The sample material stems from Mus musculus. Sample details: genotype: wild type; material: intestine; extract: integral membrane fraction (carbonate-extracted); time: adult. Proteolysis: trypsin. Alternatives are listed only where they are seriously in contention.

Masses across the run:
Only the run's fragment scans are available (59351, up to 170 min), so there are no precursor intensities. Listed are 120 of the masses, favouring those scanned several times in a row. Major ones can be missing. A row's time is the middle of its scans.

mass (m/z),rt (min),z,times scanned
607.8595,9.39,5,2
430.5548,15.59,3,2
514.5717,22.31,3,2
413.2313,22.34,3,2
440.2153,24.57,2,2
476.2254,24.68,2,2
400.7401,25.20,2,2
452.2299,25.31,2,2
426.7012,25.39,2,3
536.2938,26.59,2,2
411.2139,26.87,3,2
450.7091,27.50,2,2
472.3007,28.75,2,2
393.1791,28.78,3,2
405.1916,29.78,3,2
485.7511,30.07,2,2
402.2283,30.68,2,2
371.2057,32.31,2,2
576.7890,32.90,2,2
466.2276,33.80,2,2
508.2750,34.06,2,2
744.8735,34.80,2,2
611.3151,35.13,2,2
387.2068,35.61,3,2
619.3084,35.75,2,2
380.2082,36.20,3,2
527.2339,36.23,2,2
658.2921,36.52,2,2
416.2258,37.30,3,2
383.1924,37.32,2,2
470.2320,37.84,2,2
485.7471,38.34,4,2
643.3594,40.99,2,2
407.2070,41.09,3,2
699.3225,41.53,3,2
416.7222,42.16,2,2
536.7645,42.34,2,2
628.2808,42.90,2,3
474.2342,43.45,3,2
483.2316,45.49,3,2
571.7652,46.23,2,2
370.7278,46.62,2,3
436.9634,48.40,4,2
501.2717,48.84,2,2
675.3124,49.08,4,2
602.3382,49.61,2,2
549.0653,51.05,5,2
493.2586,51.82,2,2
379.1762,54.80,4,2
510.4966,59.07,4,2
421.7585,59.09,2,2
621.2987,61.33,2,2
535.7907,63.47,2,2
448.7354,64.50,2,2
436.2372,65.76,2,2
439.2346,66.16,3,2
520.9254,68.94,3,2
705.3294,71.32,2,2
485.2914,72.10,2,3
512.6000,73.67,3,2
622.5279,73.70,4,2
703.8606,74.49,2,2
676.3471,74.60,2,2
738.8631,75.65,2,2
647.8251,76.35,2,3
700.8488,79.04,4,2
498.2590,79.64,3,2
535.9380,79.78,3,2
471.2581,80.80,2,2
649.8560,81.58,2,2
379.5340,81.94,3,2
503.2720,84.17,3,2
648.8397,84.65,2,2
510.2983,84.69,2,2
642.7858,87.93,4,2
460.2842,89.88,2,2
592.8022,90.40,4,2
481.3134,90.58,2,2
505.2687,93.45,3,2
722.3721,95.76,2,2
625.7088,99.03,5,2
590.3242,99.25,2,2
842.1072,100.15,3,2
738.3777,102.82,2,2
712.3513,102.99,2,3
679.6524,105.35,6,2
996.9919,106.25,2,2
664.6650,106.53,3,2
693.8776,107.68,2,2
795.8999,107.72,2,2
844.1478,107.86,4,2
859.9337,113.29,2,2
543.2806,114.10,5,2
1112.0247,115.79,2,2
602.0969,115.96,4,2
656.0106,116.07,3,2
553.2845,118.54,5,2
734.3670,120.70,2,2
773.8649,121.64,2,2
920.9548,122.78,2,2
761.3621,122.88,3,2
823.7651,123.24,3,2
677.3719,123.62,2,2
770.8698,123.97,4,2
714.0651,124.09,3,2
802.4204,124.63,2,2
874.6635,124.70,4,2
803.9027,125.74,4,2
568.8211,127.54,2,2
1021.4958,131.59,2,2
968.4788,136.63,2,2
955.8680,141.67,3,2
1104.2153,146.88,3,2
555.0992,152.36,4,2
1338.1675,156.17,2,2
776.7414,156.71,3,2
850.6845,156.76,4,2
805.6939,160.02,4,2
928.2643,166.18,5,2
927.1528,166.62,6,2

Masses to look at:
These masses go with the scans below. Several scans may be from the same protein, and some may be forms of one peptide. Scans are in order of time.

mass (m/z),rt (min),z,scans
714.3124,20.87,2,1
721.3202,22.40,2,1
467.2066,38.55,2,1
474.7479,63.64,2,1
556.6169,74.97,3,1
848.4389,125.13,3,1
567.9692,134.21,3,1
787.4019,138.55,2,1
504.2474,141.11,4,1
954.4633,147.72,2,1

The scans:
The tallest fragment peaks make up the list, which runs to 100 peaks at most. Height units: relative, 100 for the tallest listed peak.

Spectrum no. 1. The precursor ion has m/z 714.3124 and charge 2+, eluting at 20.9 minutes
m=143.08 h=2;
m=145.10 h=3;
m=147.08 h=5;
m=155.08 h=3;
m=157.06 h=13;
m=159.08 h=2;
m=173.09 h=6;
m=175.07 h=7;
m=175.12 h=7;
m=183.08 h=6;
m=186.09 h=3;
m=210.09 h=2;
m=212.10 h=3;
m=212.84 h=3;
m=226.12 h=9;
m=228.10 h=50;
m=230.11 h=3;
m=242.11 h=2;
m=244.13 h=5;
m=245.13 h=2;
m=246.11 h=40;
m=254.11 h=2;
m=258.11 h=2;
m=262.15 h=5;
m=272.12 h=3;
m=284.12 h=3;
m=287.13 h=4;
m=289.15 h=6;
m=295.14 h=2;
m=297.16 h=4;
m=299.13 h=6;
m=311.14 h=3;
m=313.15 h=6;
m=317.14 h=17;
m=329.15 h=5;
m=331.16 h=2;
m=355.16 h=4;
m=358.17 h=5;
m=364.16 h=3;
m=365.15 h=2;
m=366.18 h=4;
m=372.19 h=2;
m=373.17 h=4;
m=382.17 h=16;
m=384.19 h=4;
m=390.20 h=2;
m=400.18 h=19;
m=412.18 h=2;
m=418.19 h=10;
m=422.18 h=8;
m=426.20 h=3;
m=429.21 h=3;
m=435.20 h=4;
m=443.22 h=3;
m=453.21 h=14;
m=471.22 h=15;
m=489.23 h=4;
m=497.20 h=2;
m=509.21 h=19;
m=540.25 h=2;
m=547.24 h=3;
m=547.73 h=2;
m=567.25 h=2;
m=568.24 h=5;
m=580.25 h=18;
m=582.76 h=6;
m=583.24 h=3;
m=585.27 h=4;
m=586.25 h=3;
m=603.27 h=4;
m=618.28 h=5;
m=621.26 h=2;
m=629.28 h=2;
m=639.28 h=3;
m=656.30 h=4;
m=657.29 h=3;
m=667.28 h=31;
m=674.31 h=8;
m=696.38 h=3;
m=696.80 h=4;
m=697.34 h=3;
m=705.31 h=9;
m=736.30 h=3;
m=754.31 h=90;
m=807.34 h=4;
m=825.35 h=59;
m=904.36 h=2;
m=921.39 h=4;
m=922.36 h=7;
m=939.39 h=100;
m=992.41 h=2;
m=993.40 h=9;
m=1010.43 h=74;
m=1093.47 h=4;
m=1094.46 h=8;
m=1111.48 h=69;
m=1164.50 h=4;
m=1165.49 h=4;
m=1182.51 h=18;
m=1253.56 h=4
First choice: SSAATANASSASC(cam)SR
Est. probability: 0.99
Alternative assignments: none
Fragment ions: 143.08 (internal AA), 145.10 (internal AT-CO), 147.08 (a2), 155.08 (internal AT-H2O), 157.06 (b2-H2O), 159.08 (internal SA), 173.09 (internal AT), 175.07 (b2), 175.12 (y1), 186.09 (internal AN), 212.10 (internal SAA-H2O), 226.12 (internal AAT-H2O), 228.10 (b3-H2O), 230.11 (internal SAA), 244.13 (internal AAT), 245.13 (y2-NH3), 246.11 (b3), 262.15 (y2), 287.13 (internal TAN), 289.15 (a4), 299.13 (b4-H2O), 317.14 (b4), 331.16 (internal SAAT), 358.17 (internal ATAN), 390.20 (a5), 400.18 (b5-H2O), 418.19 (b5), 422.18 (y3), 471.22 (b6-H2O), 489.23 (b6), 509.21 (y4), 547.24 (y11-H2O 2+), 547.73 (y11-NH3 2+), 580.25 (y5), 582.76 (y12-H2O 2+), 583.24 (y12-NH3 2+), 585.27 (b7-H2O), 586.25 (b7-NH3), 603.27 (b7), 618.28 (y13-H2O 2+), 656.30 (b8-H2O), 657.29 (b8-NH3), 667.28 (y6), 674.31 (b8), 705.31 (precursor-H2O 2+), 736.30 (y7-H2O), 754.31 (y7), 807.34 (y8-H2O), 825.35 (y8), 921.39 (y9-H2O), 922.36 (y9-NH3), 939.39 (y9), 992.41 (y10-H2O), 993.40 (y10-NH3), 1010.43 (y10), 1093.47 (y11-H2O), 1094.46 (y11-NH3), 1111.48 (y11), 1164.50 (y12-H2O), 1165.49 (y12-NH3), 1182.51 (y12)

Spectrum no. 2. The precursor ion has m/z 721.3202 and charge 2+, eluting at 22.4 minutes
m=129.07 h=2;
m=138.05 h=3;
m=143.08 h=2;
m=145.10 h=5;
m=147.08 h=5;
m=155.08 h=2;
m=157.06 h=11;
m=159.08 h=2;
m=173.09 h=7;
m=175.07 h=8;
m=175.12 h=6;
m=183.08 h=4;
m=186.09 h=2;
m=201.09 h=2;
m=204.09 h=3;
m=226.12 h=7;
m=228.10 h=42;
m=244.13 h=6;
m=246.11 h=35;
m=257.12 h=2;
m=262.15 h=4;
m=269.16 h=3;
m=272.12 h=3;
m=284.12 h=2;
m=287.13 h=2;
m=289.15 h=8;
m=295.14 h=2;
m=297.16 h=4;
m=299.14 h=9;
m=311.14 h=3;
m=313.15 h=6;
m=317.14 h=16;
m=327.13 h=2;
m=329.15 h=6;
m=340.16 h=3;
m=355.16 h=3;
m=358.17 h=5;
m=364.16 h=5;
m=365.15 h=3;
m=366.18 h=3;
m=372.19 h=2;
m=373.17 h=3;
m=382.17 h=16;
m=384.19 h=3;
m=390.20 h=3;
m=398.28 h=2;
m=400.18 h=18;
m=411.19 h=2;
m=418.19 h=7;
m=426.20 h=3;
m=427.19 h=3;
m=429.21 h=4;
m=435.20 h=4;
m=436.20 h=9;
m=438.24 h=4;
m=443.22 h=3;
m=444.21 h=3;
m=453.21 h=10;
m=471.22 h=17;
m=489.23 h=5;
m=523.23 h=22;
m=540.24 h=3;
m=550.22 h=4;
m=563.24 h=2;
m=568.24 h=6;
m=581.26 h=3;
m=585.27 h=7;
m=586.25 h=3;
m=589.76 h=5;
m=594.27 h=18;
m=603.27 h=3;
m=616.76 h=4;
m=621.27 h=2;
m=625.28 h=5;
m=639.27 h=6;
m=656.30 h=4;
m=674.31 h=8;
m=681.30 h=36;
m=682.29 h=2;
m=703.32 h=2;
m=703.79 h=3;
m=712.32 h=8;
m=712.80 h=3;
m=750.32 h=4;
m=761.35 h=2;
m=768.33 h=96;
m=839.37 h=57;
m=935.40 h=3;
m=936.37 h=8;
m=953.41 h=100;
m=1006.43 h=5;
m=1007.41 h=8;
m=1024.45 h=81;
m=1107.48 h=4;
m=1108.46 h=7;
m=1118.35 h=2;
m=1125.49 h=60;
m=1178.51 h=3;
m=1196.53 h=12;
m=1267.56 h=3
Compared with scan 1, the neutral mass is about 14.02 Da heavier. Recurring here: scan 1's b3, b4, b5, b6, b7, b8, y1 and y2. Moved by the same mass: that scan's y3 to 436.20, y4 to 523.23, y5 to 594.27, y6 to 681.30, y7 to 768.33.
First choice: SSAATANASSASC(pam)SR
Est. probability: 0.90
Alternative assignments: none
Fragment ions: 143.08 (internal AA), 145.10 (internal AT-CO), 147.08 (a2), 155.08 (internal AT-H2O), 157.06 (b2-H2O), 159.08 (internal SA), 173.09 (internal AT), 175.07 (b2), 175.12 (y1), 186.09 (internal AN), 226.12 (internal AAT-H2O), 228.10 (b3-H2O), 244.13 (internal AAT), 246.11 (b3), 257.12 (internal ANA), 262.15 (y2), 287.13 (internal TAN), 289.15 (a4), 299.14 (b4-H2O), 317.14 (b4), 358.17 (internal ATAN), 400.18 (b5-H2O), 418.19 (b5), 436.20 (y3), 471.22 (b6-H2O), 489.23 (b6), 523.23 (y4), 585.27 (b7-H2O), 586.25 (b7-NH3), 589.76 (y12-H2O 2+), 594.27 (y5), 603.27 (b7), 625.28 (y13-H2O 2+), 656.30 (b8-H2O), 674.31 (b8), 681.30 (y6), 712.80 (precursor-NH3 2+), 750.32 (y7-H2O), 768.33 (y7), 839.37 (y8), 935.40 (y9-H2O), 936.37 (y9-NH3), 953.41 (y9), 1006.43 (b12), 1007.41 (y10-NH3), 1024.45 (y10), 1107.48 (y11-H2O), 1108.46 (y11-NH3), 1125.49 (y11), 1178.51 (y12-H2O), 1196.53 (y12), 1267.56 (y13)

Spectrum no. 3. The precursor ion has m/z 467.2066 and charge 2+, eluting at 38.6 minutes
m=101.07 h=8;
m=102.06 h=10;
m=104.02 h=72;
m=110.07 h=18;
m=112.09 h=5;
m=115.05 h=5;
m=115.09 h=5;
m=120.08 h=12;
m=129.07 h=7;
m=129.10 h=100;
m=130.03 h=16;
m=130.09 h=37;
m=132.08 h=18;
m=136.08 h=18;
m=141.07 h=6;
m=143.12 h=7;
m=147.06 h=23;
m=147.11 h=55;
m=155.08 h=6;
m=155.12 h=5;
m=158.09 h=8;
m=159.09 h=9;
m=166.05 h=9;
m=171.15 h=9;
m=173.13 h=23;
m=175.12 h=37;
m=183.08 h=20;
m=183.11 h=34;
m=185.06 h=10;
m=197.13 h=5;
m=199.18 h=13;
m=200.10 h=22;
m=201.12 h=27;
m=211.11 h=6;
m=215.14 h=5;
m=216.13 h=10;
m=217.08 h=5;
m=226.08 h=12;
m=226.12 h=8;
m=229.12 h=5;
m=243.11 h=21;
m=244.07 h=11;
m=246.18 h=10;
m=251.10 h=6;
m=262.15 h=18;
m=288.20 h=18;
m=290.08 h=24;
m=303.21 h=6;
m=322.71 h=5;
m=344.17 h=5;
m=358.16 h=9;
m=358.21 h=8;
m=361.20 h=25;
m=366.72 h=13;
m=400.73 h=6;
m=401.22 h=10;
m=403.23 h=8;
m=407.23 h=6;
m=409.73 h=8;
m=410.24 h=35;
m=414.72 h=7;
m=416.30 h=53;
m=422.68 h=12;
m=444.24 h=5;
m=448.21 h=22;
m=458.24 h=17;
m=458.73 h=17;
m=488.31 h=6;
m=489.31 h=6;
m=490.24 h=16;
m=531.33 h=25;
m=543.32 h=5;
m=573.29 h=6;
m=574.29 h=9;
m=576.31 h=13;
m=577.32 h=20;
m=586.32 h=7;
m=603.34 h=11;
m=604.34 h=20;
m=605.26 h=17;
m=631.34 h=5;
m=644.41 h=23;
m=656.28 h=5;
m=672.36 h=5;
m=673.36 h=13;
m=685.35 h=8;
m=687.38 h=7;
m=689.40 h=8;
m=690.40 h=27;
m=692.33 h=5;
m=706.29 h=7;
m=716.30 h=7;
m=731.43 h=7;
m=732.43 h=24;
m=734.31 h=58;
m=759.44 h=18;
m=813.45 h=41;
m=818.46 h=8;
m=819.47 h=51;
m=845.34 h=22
First choice: AQEDEWR
Est. probability: 0.99
Alternative assignments: none
Fragment ions: 101.07 (Imm-Q), 102.06 (Imm-E), 112.09 (Imm-R-NH3), 158.09 (y1-NH3), 159.09 (Imm-W), 175.12 (y1), 183.08 (b2-NH3), 200.10 (b2), 361.20 (y2), 422.68 (y6-H2O 2+), 490.24 (y3), 716.30 (y5-H2O), 734.31 (y5), 845.34 (y6-NH3)

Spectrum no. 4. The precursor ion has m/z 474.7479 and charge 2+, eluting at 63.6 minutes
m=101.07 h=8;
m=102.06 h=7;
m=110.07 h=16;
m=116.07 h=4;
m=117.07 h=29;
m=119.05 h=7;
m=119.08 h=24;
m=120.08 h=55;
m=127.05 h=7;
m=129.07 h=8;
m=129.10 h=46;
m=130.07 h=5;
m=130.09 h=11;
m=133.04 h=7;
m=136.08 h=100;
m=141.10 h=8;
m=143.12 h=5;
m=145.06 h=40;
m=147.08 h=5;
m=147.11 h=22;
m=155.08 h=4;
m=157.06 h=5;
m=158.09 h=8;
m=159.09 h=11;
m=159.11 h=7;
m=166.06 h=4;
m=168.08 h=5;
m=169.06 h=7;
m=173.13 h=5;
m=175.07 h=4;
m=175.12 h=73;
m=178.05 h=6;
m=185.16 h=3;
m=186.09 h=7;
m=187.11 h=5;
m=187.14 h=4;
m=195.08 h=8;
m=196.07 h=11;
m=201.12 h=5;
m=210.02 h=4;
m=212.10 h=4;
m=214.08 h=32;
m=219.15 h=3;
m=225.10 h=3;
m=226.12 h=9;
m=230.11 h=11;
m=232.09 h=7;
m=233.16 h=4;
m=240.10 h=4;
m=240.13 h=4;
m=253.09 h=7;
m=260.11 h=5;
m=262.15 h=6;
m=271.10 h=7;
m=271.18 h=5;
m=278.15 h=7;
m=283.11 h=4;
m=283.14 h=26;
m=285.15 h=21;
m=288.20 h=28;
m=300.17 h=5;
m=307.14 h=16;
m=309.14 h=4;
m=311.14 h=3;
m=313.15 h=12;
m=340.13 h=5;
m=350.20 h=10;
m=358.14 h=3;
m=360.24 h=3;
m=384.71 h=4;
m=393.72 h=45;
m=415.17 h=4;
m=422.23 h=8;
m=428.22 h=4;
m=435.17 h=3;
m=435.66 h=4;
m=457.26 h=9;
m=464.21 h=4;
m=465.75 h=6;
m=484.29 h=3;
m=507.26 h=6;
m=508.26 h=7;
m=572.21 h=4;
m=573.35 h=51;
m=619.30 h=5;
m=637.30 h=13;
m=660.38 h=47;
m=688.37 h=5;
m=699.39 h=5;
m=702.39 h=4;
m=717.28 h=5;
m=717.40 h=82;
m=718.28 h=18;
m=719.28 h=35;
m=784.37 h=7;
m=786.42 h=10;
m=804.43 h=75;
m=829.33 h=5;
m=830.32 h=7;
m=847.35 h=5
First choice: GSSGSVWLR
Est. probability: 0.99
Alternative assignments: none
Fragment ions: 117.07 (a2), 127.05 (b2-H2O), 145.06 (b2), 147.08 (internal SS-CO), 157.06 (internal SS-H2O), 158.09 (y1-NH3), 159.09 (Imm-W), 159.11 (internal SV-CO), 175.07 (internal SS), 175.12 (y1), 187.11 (internal SV), 214.08 (b3-H2O), 232.09 (b3), 271.10 (b4-H2O), 271.18 (y2-NH3), 288.20 (y2), 300.17 (internal WL), 350.20 (y6-H2O 2+), 358.14 (b5-H2O), 393.72 (y7-H2O 2+), 465.75 (precursor-H2O 2+), 573.35 (y4), 660.38 (y5), 699.39 (y6-H2O), 717.40 (y6), 786.42 (y7-H2O), 804.43 (y7)

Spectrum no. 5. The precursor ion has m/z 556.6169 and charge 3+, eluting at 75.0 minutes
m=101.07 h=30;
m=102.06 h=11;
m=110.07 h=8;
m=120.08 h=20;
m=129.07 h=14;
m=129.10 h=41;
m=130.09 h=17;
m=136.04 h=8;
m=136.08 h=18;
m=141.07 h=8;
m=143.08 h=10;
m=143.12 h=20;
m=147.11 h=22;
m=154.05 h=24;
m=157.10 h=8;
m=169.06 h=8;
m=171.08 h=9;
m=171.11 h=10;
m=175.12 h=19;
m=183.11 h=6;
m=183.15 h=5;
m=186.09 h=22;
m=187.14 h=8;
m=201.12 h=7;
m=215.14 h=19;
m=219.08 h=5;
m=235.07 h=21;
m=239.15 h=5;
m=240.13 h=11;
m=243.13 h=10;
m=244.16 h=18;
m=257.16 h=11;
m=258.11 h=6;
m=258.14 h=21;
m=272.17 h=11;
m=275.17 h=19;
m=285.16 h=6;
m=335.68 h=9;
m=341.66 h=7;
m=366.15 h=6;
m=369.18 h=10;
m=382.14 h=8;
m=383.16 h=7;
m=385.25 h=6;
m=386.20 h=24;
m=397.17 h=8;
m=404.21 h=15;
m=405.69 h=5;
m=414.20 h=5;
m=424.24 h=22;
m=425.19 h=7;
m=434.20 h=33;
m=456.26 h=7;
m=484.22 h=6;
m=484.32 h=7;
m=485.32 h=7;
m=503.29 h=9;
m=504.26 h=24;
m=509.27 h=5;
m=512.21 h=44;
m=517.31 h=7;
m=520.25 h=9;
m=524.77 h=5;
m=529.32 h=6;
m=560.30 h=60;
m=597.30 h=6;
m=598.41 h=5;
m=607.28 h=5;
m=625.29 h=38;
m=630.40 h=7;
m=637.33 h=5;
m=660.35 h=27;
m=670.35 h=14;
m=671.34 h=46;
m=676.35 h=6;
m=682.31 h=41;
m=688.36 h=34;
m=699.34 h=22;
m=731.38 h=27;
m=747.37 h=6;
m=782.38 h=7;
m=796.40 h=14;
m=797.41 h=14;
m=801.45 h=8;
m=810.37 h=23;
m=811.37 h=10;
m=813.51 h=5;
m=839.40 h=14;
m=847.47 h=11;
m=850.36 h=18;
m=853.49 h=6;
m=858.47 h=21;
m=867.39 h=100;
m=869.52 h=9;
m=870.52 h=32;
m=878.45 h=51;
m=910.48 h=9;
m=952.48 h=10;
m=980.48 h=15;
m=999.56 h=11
First choice: (pyro)-QRDELGQGLQGVEQK
Est. probability: 0.99
Alternative assignments: none
Fragment ions: 101.07 (Imm-Q), 102.06 (Imm-E), 129.10 (y1-H2O), 130.09 (y1-NH3), 143.12 (internal LG-CO), 147.11 (y1), 157.10 (internal GV), 171.11 (internal LG), 186.09 (internal GQ), 257.16 (y2-H2O), 258.11 (internal EQ), 258.14 (y2-NH3), 275.17 (y2), 285.16 (internal QGV), 335.68 (y6-H2O 2+), 341.66 (b6 2+), 383.16 (b3), 386.20 (y3-H2O), 397.17 (b7-NH3 2+), 404.21 (y3), 405.69 (b7 2+), 425.19 (b8-H2O 2+), 434.20 (b8 2+), 484.22 (a4), 503.29 (y4), 512.21 (b4), 560.30 (y5), 597.30 (a5), 607.28 (b5-H2O), 625.29 (b5), 670.35 (y6-H2O), 671.34 (y6-NH3), 682.31 (b6), 688.36 (y6), 782.38 (a7), 801.45 (y7), 810.37 (b7), 839.40 (a8), 850.36 (b8-NH3), 858.47 (y8), 867.39 (b8), 980.48 (b9)
Another precursor seems to contribute: IEGNTLVIPR/2 at m/z 556.33, with 175.12 (y1), 243.13 (b2), 272.17 (y2), 385.25 (y3), 414.20 (b4), 484.32 (y4), 869.52 (y8)

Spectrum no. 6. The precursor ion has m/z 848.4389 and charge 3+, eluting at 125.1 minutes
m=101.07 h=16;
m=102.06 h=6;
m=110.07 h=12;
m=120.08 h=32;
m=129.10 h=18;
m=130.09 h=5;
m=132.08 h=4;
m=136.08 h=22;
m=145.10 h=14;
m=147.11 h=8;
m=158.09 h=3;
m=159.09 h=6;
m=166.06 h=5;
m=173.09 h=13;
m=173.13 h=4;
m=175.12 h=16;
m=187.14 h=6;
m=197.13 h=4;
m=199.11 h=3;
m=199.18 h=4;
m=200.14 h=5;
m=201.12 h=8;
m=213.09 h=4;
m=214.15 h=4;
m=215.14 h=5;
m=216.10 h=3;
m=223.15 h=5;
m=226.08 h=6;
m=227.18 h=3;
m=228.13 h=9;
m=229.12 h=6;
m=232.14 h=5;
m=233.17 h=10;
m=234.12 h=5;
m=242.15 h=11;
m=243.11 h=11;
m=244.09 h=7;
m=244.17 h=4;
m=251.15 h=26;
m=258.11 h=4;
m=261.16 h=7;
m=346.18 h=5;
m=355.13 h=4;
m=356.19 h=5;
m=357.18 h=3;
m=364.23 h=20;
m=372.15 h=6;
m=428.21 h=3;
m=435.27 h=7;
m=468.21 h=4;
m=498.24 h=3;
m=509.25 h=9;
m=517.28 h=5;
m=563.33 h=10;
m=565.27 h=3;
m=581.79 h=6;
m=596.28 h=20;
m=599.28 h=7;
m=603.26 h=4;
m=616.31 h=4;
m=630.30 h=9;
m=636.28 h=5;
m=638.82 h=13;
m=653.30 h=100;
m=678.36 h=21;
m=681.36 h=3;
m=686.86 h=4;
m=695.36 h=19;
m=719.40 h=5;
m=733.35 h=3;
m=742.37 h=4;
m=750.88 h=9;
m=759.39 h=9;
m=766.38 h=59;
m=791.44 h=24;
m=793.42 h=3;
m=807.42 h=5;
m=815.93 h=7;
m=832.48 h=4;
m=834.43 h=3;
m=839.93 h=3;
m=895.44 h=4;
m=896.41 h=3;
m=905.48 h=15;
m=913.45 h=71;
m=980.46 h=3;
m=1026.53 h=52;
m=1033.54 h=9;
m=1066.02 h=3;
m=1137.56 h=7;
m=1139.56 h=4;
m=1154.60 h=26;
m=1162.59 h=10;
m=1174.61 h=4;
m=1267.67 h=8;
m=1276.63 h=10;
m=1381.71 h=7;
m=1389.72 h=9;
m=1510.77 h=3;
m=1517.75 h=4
First choice: LHIAQDINQENLQLFLGSYNGR
Est. probability: 0.99
Alternative assignments: none
Fragment ions: 101.07 (Imm-Q), 102.06 (Imm-E), 110.07 (Imm-H), 120.08 (Imm-F), 136.08 (Imm-Y), 158.09 (y1-NH3), 175.12 (y1), 200.14 (internal IN-CO), 201.12 (internal DI-CO), 214.15 (internal LQ-CO), 216.10 (internal QD-CO), 223.15 (a2), 228.13 (internal IN), 229.12 (internal DI), 232.14 (y2), 233.17 (internal LF-CO), 242.15 (internal LQ), 243.11 (internal NQ), 244.09 (internal QD), 251.15 (b2), 258.11 (internal QE), 261.16 (internal LF), 346.18 (y3), 356.19 (internal INQ), 357.18 (internal QDI), 364.23 (b3), 372.15 (internal NQE), 428.21 (internal IAQD), 435.27 (b4), 509.25 (y4), 517.28 (b9 2+), 563.33 (b5), 581.79 (b10 2+), 596.28 (y5), 630.30 (b11-NH3 2+), 638.82 (b11 2+), 653.30 (y6), 678.36 (b6), 695.36 (b12 2+), 750.88 (b13-NH3 2+), 759.39 (b13 2+), 766.38 (y7), 791.44 (b7), 807.42 (b14-NH3 2+), 815.93 (b14 2+), 895.44 (y8-H2O), 905.48 (b8), 913.45 (y8), 1026.53 (y9), 1033.54 (b9), 1137.56 (y10-NH3), 1154.60 (y10), 1162.59 (b10), 1267.67 (y11), 1276.63 (b11), 1381.71 (y12), 1389.72 (b12), 1510.77 (y13)

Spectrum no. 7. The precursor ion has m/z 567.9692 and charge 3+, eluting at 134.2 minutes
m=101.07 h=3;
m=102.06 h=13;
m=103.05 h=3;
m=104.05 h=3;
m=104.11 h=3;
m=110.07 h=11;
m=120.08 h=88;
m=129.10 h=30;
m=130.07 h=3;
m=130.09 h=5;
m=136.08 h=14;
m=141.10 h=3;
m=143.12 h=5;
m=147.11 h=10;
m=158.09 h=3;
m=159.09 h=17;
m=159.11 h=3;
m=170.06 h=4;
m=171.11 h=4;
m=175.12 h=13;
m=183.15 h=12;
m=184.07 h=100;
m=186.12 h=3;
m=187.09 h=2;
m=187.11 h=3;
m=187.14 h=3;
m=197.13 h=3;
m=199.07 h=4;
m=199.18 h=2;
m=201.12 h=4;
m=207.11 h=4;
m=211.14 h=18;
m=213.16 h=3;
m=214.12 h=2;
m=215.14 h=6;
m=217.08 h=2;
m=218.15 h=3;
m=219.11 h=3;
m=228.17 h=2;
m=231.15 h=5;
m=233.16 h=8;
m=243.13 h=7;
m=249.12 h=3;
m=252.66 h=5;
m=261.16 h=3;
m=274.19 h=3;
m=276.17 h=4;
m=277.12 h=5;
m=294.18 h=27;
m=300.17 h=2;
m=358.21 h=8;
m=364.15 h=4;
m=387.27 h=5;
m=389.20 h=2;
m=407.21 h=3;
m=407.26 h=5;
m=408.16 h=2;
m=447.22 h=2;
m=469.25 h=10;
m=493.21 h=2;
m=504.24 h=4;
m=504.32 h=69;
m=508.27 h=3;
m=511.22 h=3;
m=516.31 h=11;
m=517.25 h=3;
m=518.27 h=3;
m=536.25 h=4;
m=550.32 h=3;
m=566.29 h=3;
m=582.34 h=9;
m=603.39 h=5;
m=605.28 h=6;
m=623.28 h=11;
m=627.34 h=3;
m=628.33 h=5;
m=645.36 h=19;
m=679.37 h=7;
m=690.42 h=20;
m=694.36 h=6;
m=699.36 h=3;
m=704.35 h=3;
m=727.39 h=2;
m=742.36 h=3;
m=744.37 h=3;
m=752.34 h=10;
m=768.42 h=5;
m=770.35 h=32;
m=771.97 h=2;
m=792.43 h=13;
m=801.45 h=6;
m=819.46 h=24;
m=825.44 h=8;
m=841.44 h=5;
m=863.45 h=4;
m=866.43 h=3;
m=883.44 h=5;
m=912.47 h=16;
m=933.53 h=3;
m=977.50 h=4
First choice: KMFESFIESVPLFK
Est. probability: 0.99
Alternative assignments: none
Fragment ions: 102.06 (Imm-E), 104.05 (Imm-M), 120.08 (Imm-F), 129.10 (y1-H2O), 130.09 (y1-NH3), 147.11 (y1), 252.66 (y4 2+), 276.17 (y2-H2O), 294.18 (y2), 358.21 (internal PLF), 364.15 (internal FES), 389.20 (b3-H2O), 407.21 (b3), 407.26 (y3), 408.16 (internal MFE), 504.32 (y4), 511.22 (internal FESF), 536.25 (b4), 603.39 (y5), 605.28 (b5-H2O), 623.28 (b5), 690.42 (y6), 742.36 (a6), 752.34 (b6-H2O), 770.35 (b6), 801.45 (y7-H2O), 819.46 (y7), 883.44 (b7)

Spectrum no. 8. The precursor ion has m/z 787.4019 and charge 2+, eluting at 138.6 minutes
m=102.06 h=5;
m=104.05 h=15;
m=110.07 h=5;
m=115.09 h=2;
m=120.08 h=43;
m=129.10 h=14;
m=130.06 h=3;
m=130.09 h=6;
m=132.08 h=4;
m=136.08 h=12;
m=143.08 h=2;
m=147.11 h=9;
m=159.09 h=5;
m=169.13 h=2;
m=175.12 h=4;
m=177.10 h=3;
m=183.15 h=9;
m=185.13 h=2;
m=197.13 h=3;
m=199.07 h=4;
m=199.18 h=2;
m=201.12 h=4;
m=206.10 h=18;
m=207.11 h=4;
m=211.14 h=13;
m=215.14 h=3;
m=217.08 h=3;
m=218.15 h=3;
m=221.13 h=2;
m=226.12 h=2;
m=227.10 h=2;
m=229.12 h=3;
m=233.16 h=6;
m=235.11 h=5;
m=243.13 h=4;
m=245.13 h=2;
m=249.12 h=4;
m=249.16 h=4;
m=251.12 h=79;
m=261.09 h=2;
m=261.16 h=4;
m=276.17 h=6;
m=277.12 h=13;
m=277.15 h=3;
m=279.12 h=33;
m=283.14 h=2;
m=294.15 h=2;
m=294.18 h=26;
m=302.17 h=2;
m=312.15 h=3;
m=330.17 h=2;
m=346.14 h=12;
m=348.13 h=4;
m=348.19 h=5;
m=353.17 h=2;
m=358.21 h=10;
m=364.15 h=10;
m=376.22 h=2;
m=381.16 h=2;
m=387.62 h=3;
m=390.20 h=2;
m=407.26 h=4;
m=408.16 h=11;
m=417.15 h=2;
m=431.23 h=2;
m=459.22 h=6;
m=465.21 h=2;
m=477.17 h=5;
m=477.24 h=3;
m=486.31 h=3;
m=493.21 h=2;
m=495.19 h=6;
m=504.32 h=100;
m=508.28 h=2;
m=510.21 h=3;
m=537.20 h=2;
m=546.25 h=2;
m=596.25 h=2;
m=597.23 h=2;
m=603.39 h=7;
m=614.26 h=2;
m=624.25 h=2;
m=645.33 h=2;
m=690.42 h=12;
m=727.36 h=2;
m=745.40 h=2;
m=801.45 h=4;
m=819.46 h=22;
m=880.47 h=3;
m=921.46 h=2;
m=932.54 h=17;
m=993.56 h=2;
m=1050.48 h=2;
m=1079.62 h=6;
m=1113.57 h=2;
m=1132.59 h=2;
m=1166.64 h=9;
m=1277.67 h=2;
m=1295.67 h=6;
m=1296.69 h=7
Relative to scan 7, this peptide measures about 128.10 Da lighter. Recurring here: that scan's y1, y2, y3, y4, y5, y6 and y7. Shifted by that mass: scan 7's b3 to 279.12 (b2 here), b4 to 408.16 (b3 here), b5 to 495.19 (b4 here).
First choice: MFESFIESVPLFK
Est. probability: 0.99
Alternative assignments: none
Fragment ions: 102.06 (Imm-E), 104.05 (Imm-M), 120.08 (Imm-F), 129.10 (y1-H2O), 130.09 (y1-NH3), 147.11 (y1), 169.13 (internal VP-CO), 183.15 (internal PL-CO), 197.13 (internal VP), 199.07 (internal ES-H2O), 207.11 (internal SF-CO), 211.14 (internal PL), 215.14 (internal IE-CO), 217.08 (internal ES), 233.16 (internal FI-CO), 235.11 (internal SF), 243.13 (internal IE), 249.12 (internal FE-CO), 251.12 (a2), 261.16 (internal FI), 276.17 (y2-H2O), 277.12 (internal FE), 277.15 (y2-NH3), 279.12 (b2), 294.18 (y2), 346.14 (internal FES-H2O), 348.19 (internal SFI), 358.21 (internal PLF), 364.15 (internal FES), 390.20 (internal FIE), 407.26 (y3), 408.16 (b3), 486.31 (y4-H2O), 495.19 (b4), 504.32 (y4), 603.39 (y5), 624.25 (b5-H2O), 690.42 (y6), 801.45 (y7-H2O), 819.46 (y7), 932.54 (y8), 1079.62 (y9), 1166.64 (y10), 1277.67 (y11-H2O), 1295.67 (y11), 1296.69 (y11 13C)

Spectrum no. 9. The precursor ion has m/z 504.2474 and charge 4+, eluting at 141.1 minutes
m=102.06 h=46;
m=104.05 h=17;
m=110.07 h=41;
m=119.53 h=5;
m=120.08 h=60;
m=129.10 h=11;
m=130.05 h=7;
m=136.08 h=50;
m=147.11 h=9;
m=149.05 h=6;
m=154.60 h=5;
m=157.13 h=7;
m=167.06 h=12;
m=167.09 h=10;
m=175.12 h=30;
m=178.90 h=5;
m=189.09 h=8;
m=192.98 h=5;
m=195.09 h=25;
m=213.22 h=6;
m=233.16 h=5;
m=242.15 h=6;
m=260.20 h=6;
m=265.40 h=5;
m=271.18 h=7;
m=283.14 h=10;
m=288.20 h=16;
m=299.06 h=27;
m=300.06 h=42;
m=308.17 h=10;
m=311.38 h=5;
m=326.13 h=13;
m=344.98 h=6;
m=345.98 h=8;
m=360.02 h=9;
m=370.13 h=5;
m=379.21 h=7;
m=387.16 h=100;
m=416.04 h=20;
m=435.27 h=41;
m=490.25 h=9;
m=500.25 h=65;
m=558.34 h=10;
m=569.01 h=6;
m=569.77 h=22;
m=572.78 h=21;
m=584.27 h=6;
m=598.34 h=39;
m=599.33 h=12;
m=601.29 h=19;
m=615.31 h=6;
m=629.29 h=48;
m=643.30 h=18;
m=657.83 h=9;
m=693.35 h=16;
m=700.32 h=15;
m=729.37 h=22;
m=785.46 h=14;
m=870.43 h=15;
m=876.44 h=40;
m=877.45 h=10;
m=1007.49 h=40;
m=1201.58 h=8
First choice: RDDLEALGHMFMYFLR
Est. probability: 0.99
Alternative assignments: none
Fragment ions: 102.06 (Imm-E), 104.05 (Imm-M), 110.07 (Imm-H), 120.08 (Imm-F), 136.08 (Imm-Y), 167.09 (internal GH-CO), 175.12 (y1), 195.09 (internal GH), 242.15 (internal ALG), 271.18 (y2-NH3), 288.20 (y2), 308.17 (internal LGH), 326.13 (internal GHM), 370.13 (b3-NH3), 379.21 (internal ALGH), 387.16 (b3), 435.27 (y3), 500.25 (b4), 569.77 (b10 2+), 572.78 (y8 2+), 598.34 (y4), 601.29 (y9 2+), 629.29 (b5), 643.30 (b11 2+), 657.83 (y10 2+), 693.35 (y11 2+), 700.32 (b6), 729.37 (y5), 870.43 (b8), 876.44 (y6), 1007.49 (b9), 1201.58 (y9)

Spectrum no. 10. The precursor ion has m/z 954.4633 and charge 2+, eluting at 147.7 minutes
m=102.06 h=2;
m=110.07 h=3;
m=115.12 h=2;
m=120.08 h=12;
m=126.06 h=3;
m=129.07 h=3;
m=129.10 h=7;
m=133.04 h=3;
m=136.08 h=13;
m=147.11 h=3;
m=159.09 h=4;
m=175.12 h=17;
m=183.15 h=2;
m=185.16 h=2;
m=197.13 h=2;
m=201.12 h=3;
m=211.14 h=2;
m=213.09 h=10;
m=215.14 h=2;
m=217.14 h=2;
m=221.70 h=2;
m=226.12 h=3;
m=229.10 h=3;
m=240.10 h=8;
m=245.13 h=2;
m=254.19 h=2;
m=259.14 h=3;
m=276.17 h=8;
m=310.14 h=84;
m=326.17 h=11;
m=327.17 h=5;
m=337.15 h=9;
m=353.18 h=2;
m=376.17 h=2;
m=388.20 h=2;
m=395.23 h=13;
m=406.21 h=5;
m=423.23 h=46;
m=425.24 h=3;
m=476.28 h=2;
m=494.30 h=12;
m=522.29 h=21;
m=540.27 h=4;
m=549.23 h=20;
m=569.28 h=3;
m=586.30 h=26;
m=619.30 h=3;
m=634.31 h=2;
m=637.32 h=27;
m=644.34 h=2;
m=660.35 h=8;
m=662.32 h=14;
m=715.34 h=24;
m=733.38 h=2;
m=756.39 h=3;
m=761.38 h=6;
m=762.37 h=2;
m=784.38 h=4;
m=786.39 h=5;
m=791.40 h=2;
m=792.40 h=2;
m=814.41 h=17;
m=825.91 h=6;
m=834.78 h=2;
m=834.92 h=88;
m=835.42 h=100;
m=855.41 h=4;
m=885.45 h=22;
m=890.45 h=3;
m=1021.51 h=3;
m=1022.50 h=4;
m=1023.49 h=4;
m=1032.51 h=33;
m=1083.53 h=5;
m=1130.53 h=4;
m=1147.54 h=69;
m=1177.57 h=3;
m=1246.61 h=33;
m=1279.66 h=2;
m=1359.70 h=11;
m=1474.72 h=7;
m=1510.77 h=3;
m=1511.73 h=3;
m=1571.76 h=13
First choice: (pyro)-QQPPDLVDFAVEYFTR
Est. probability: 0.99
Alternative assignments: none
Fragment ions: 102.06 (Imm-E), 120.08 (Imm-F), 136.08 (Imm-Y), 175.12 (y1), 213.09 (internal PD), 226.12 (internal QP), 240.10 (b2), 259.14 (y2-NH3), 276.17 (y2), 310.14 (internal PPD), 326.17 (internal PDL), 337.15 (b3), 406.21 (y3-NH3), 423.23 (internal PPDL), 425.24 (internal PDLV), 522.29 (internal PPDLV), 540.27 (internal PDLVD), 549.23 (b5), 569.28 (y4-NH3), 586.30 (y4), 637.32 (internal PPDLVD), 662.32 (b6), 715.34 (y5), 733.38 (a7), 761.38 (b7), 786.39 (y13 2+), 814.41 (y6), 825.91 (y14-H2O 2+), 834.92 (y14 2+), 835.42 (y14 2+ 13C), 885.45 (y7), 1023.49 (b9), 1032.51 (y8), 1130.53 (y9-NH3), 1147.54 (y9), 1246.61 (y10), 1359.70 (y11), 1474.72 (y12), 1571.76 (y13)

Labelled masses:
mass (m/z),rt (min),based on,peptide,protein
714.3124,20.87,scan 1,SSAATANASSASC(cam)SR,Ckap4
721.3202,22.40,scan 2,SSAATANASSASC(pam)SR,Ckap4
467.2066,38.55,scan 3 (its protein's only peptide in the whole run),AQEDEWR,Cox11 (rests on one peptide)
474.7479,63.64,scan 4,GSSGSVWLR,Slc35a2
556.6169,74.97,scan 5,(pyro)-QRDELGQGLQGVEQK,Ckap4
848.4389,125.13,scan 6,LHIAQDINQENLQLFLGSYNGR,Ndrg3
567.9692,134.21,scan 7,KMFESFIESVPLFK,Prkar2a
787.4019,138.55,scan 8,MFESFIESVPLFK,Prkar2a
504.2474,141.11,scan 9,RDDLEALGHMFMYFLR,Csnk1g3 (or a close relative)
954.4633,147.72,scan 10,(pyro)-QQPPDLVDFAVEYFTR,Prkar2a

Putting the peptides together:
- Scans 1, 2 and 5: 2 peptides of Cytoskeleton-associated protein 4 (Ckap4, Q8BMK4). These scans cover residues 67-81 and 126-140 of its 575 residues.
- Scans 7, 8 and 10: 3 peptides of cAMP-dependent protein kinase type II-alpha regulatory subunit (Prkar2a, P12367). These scans cover residues 23-38 and 247-260 of its 401 residues.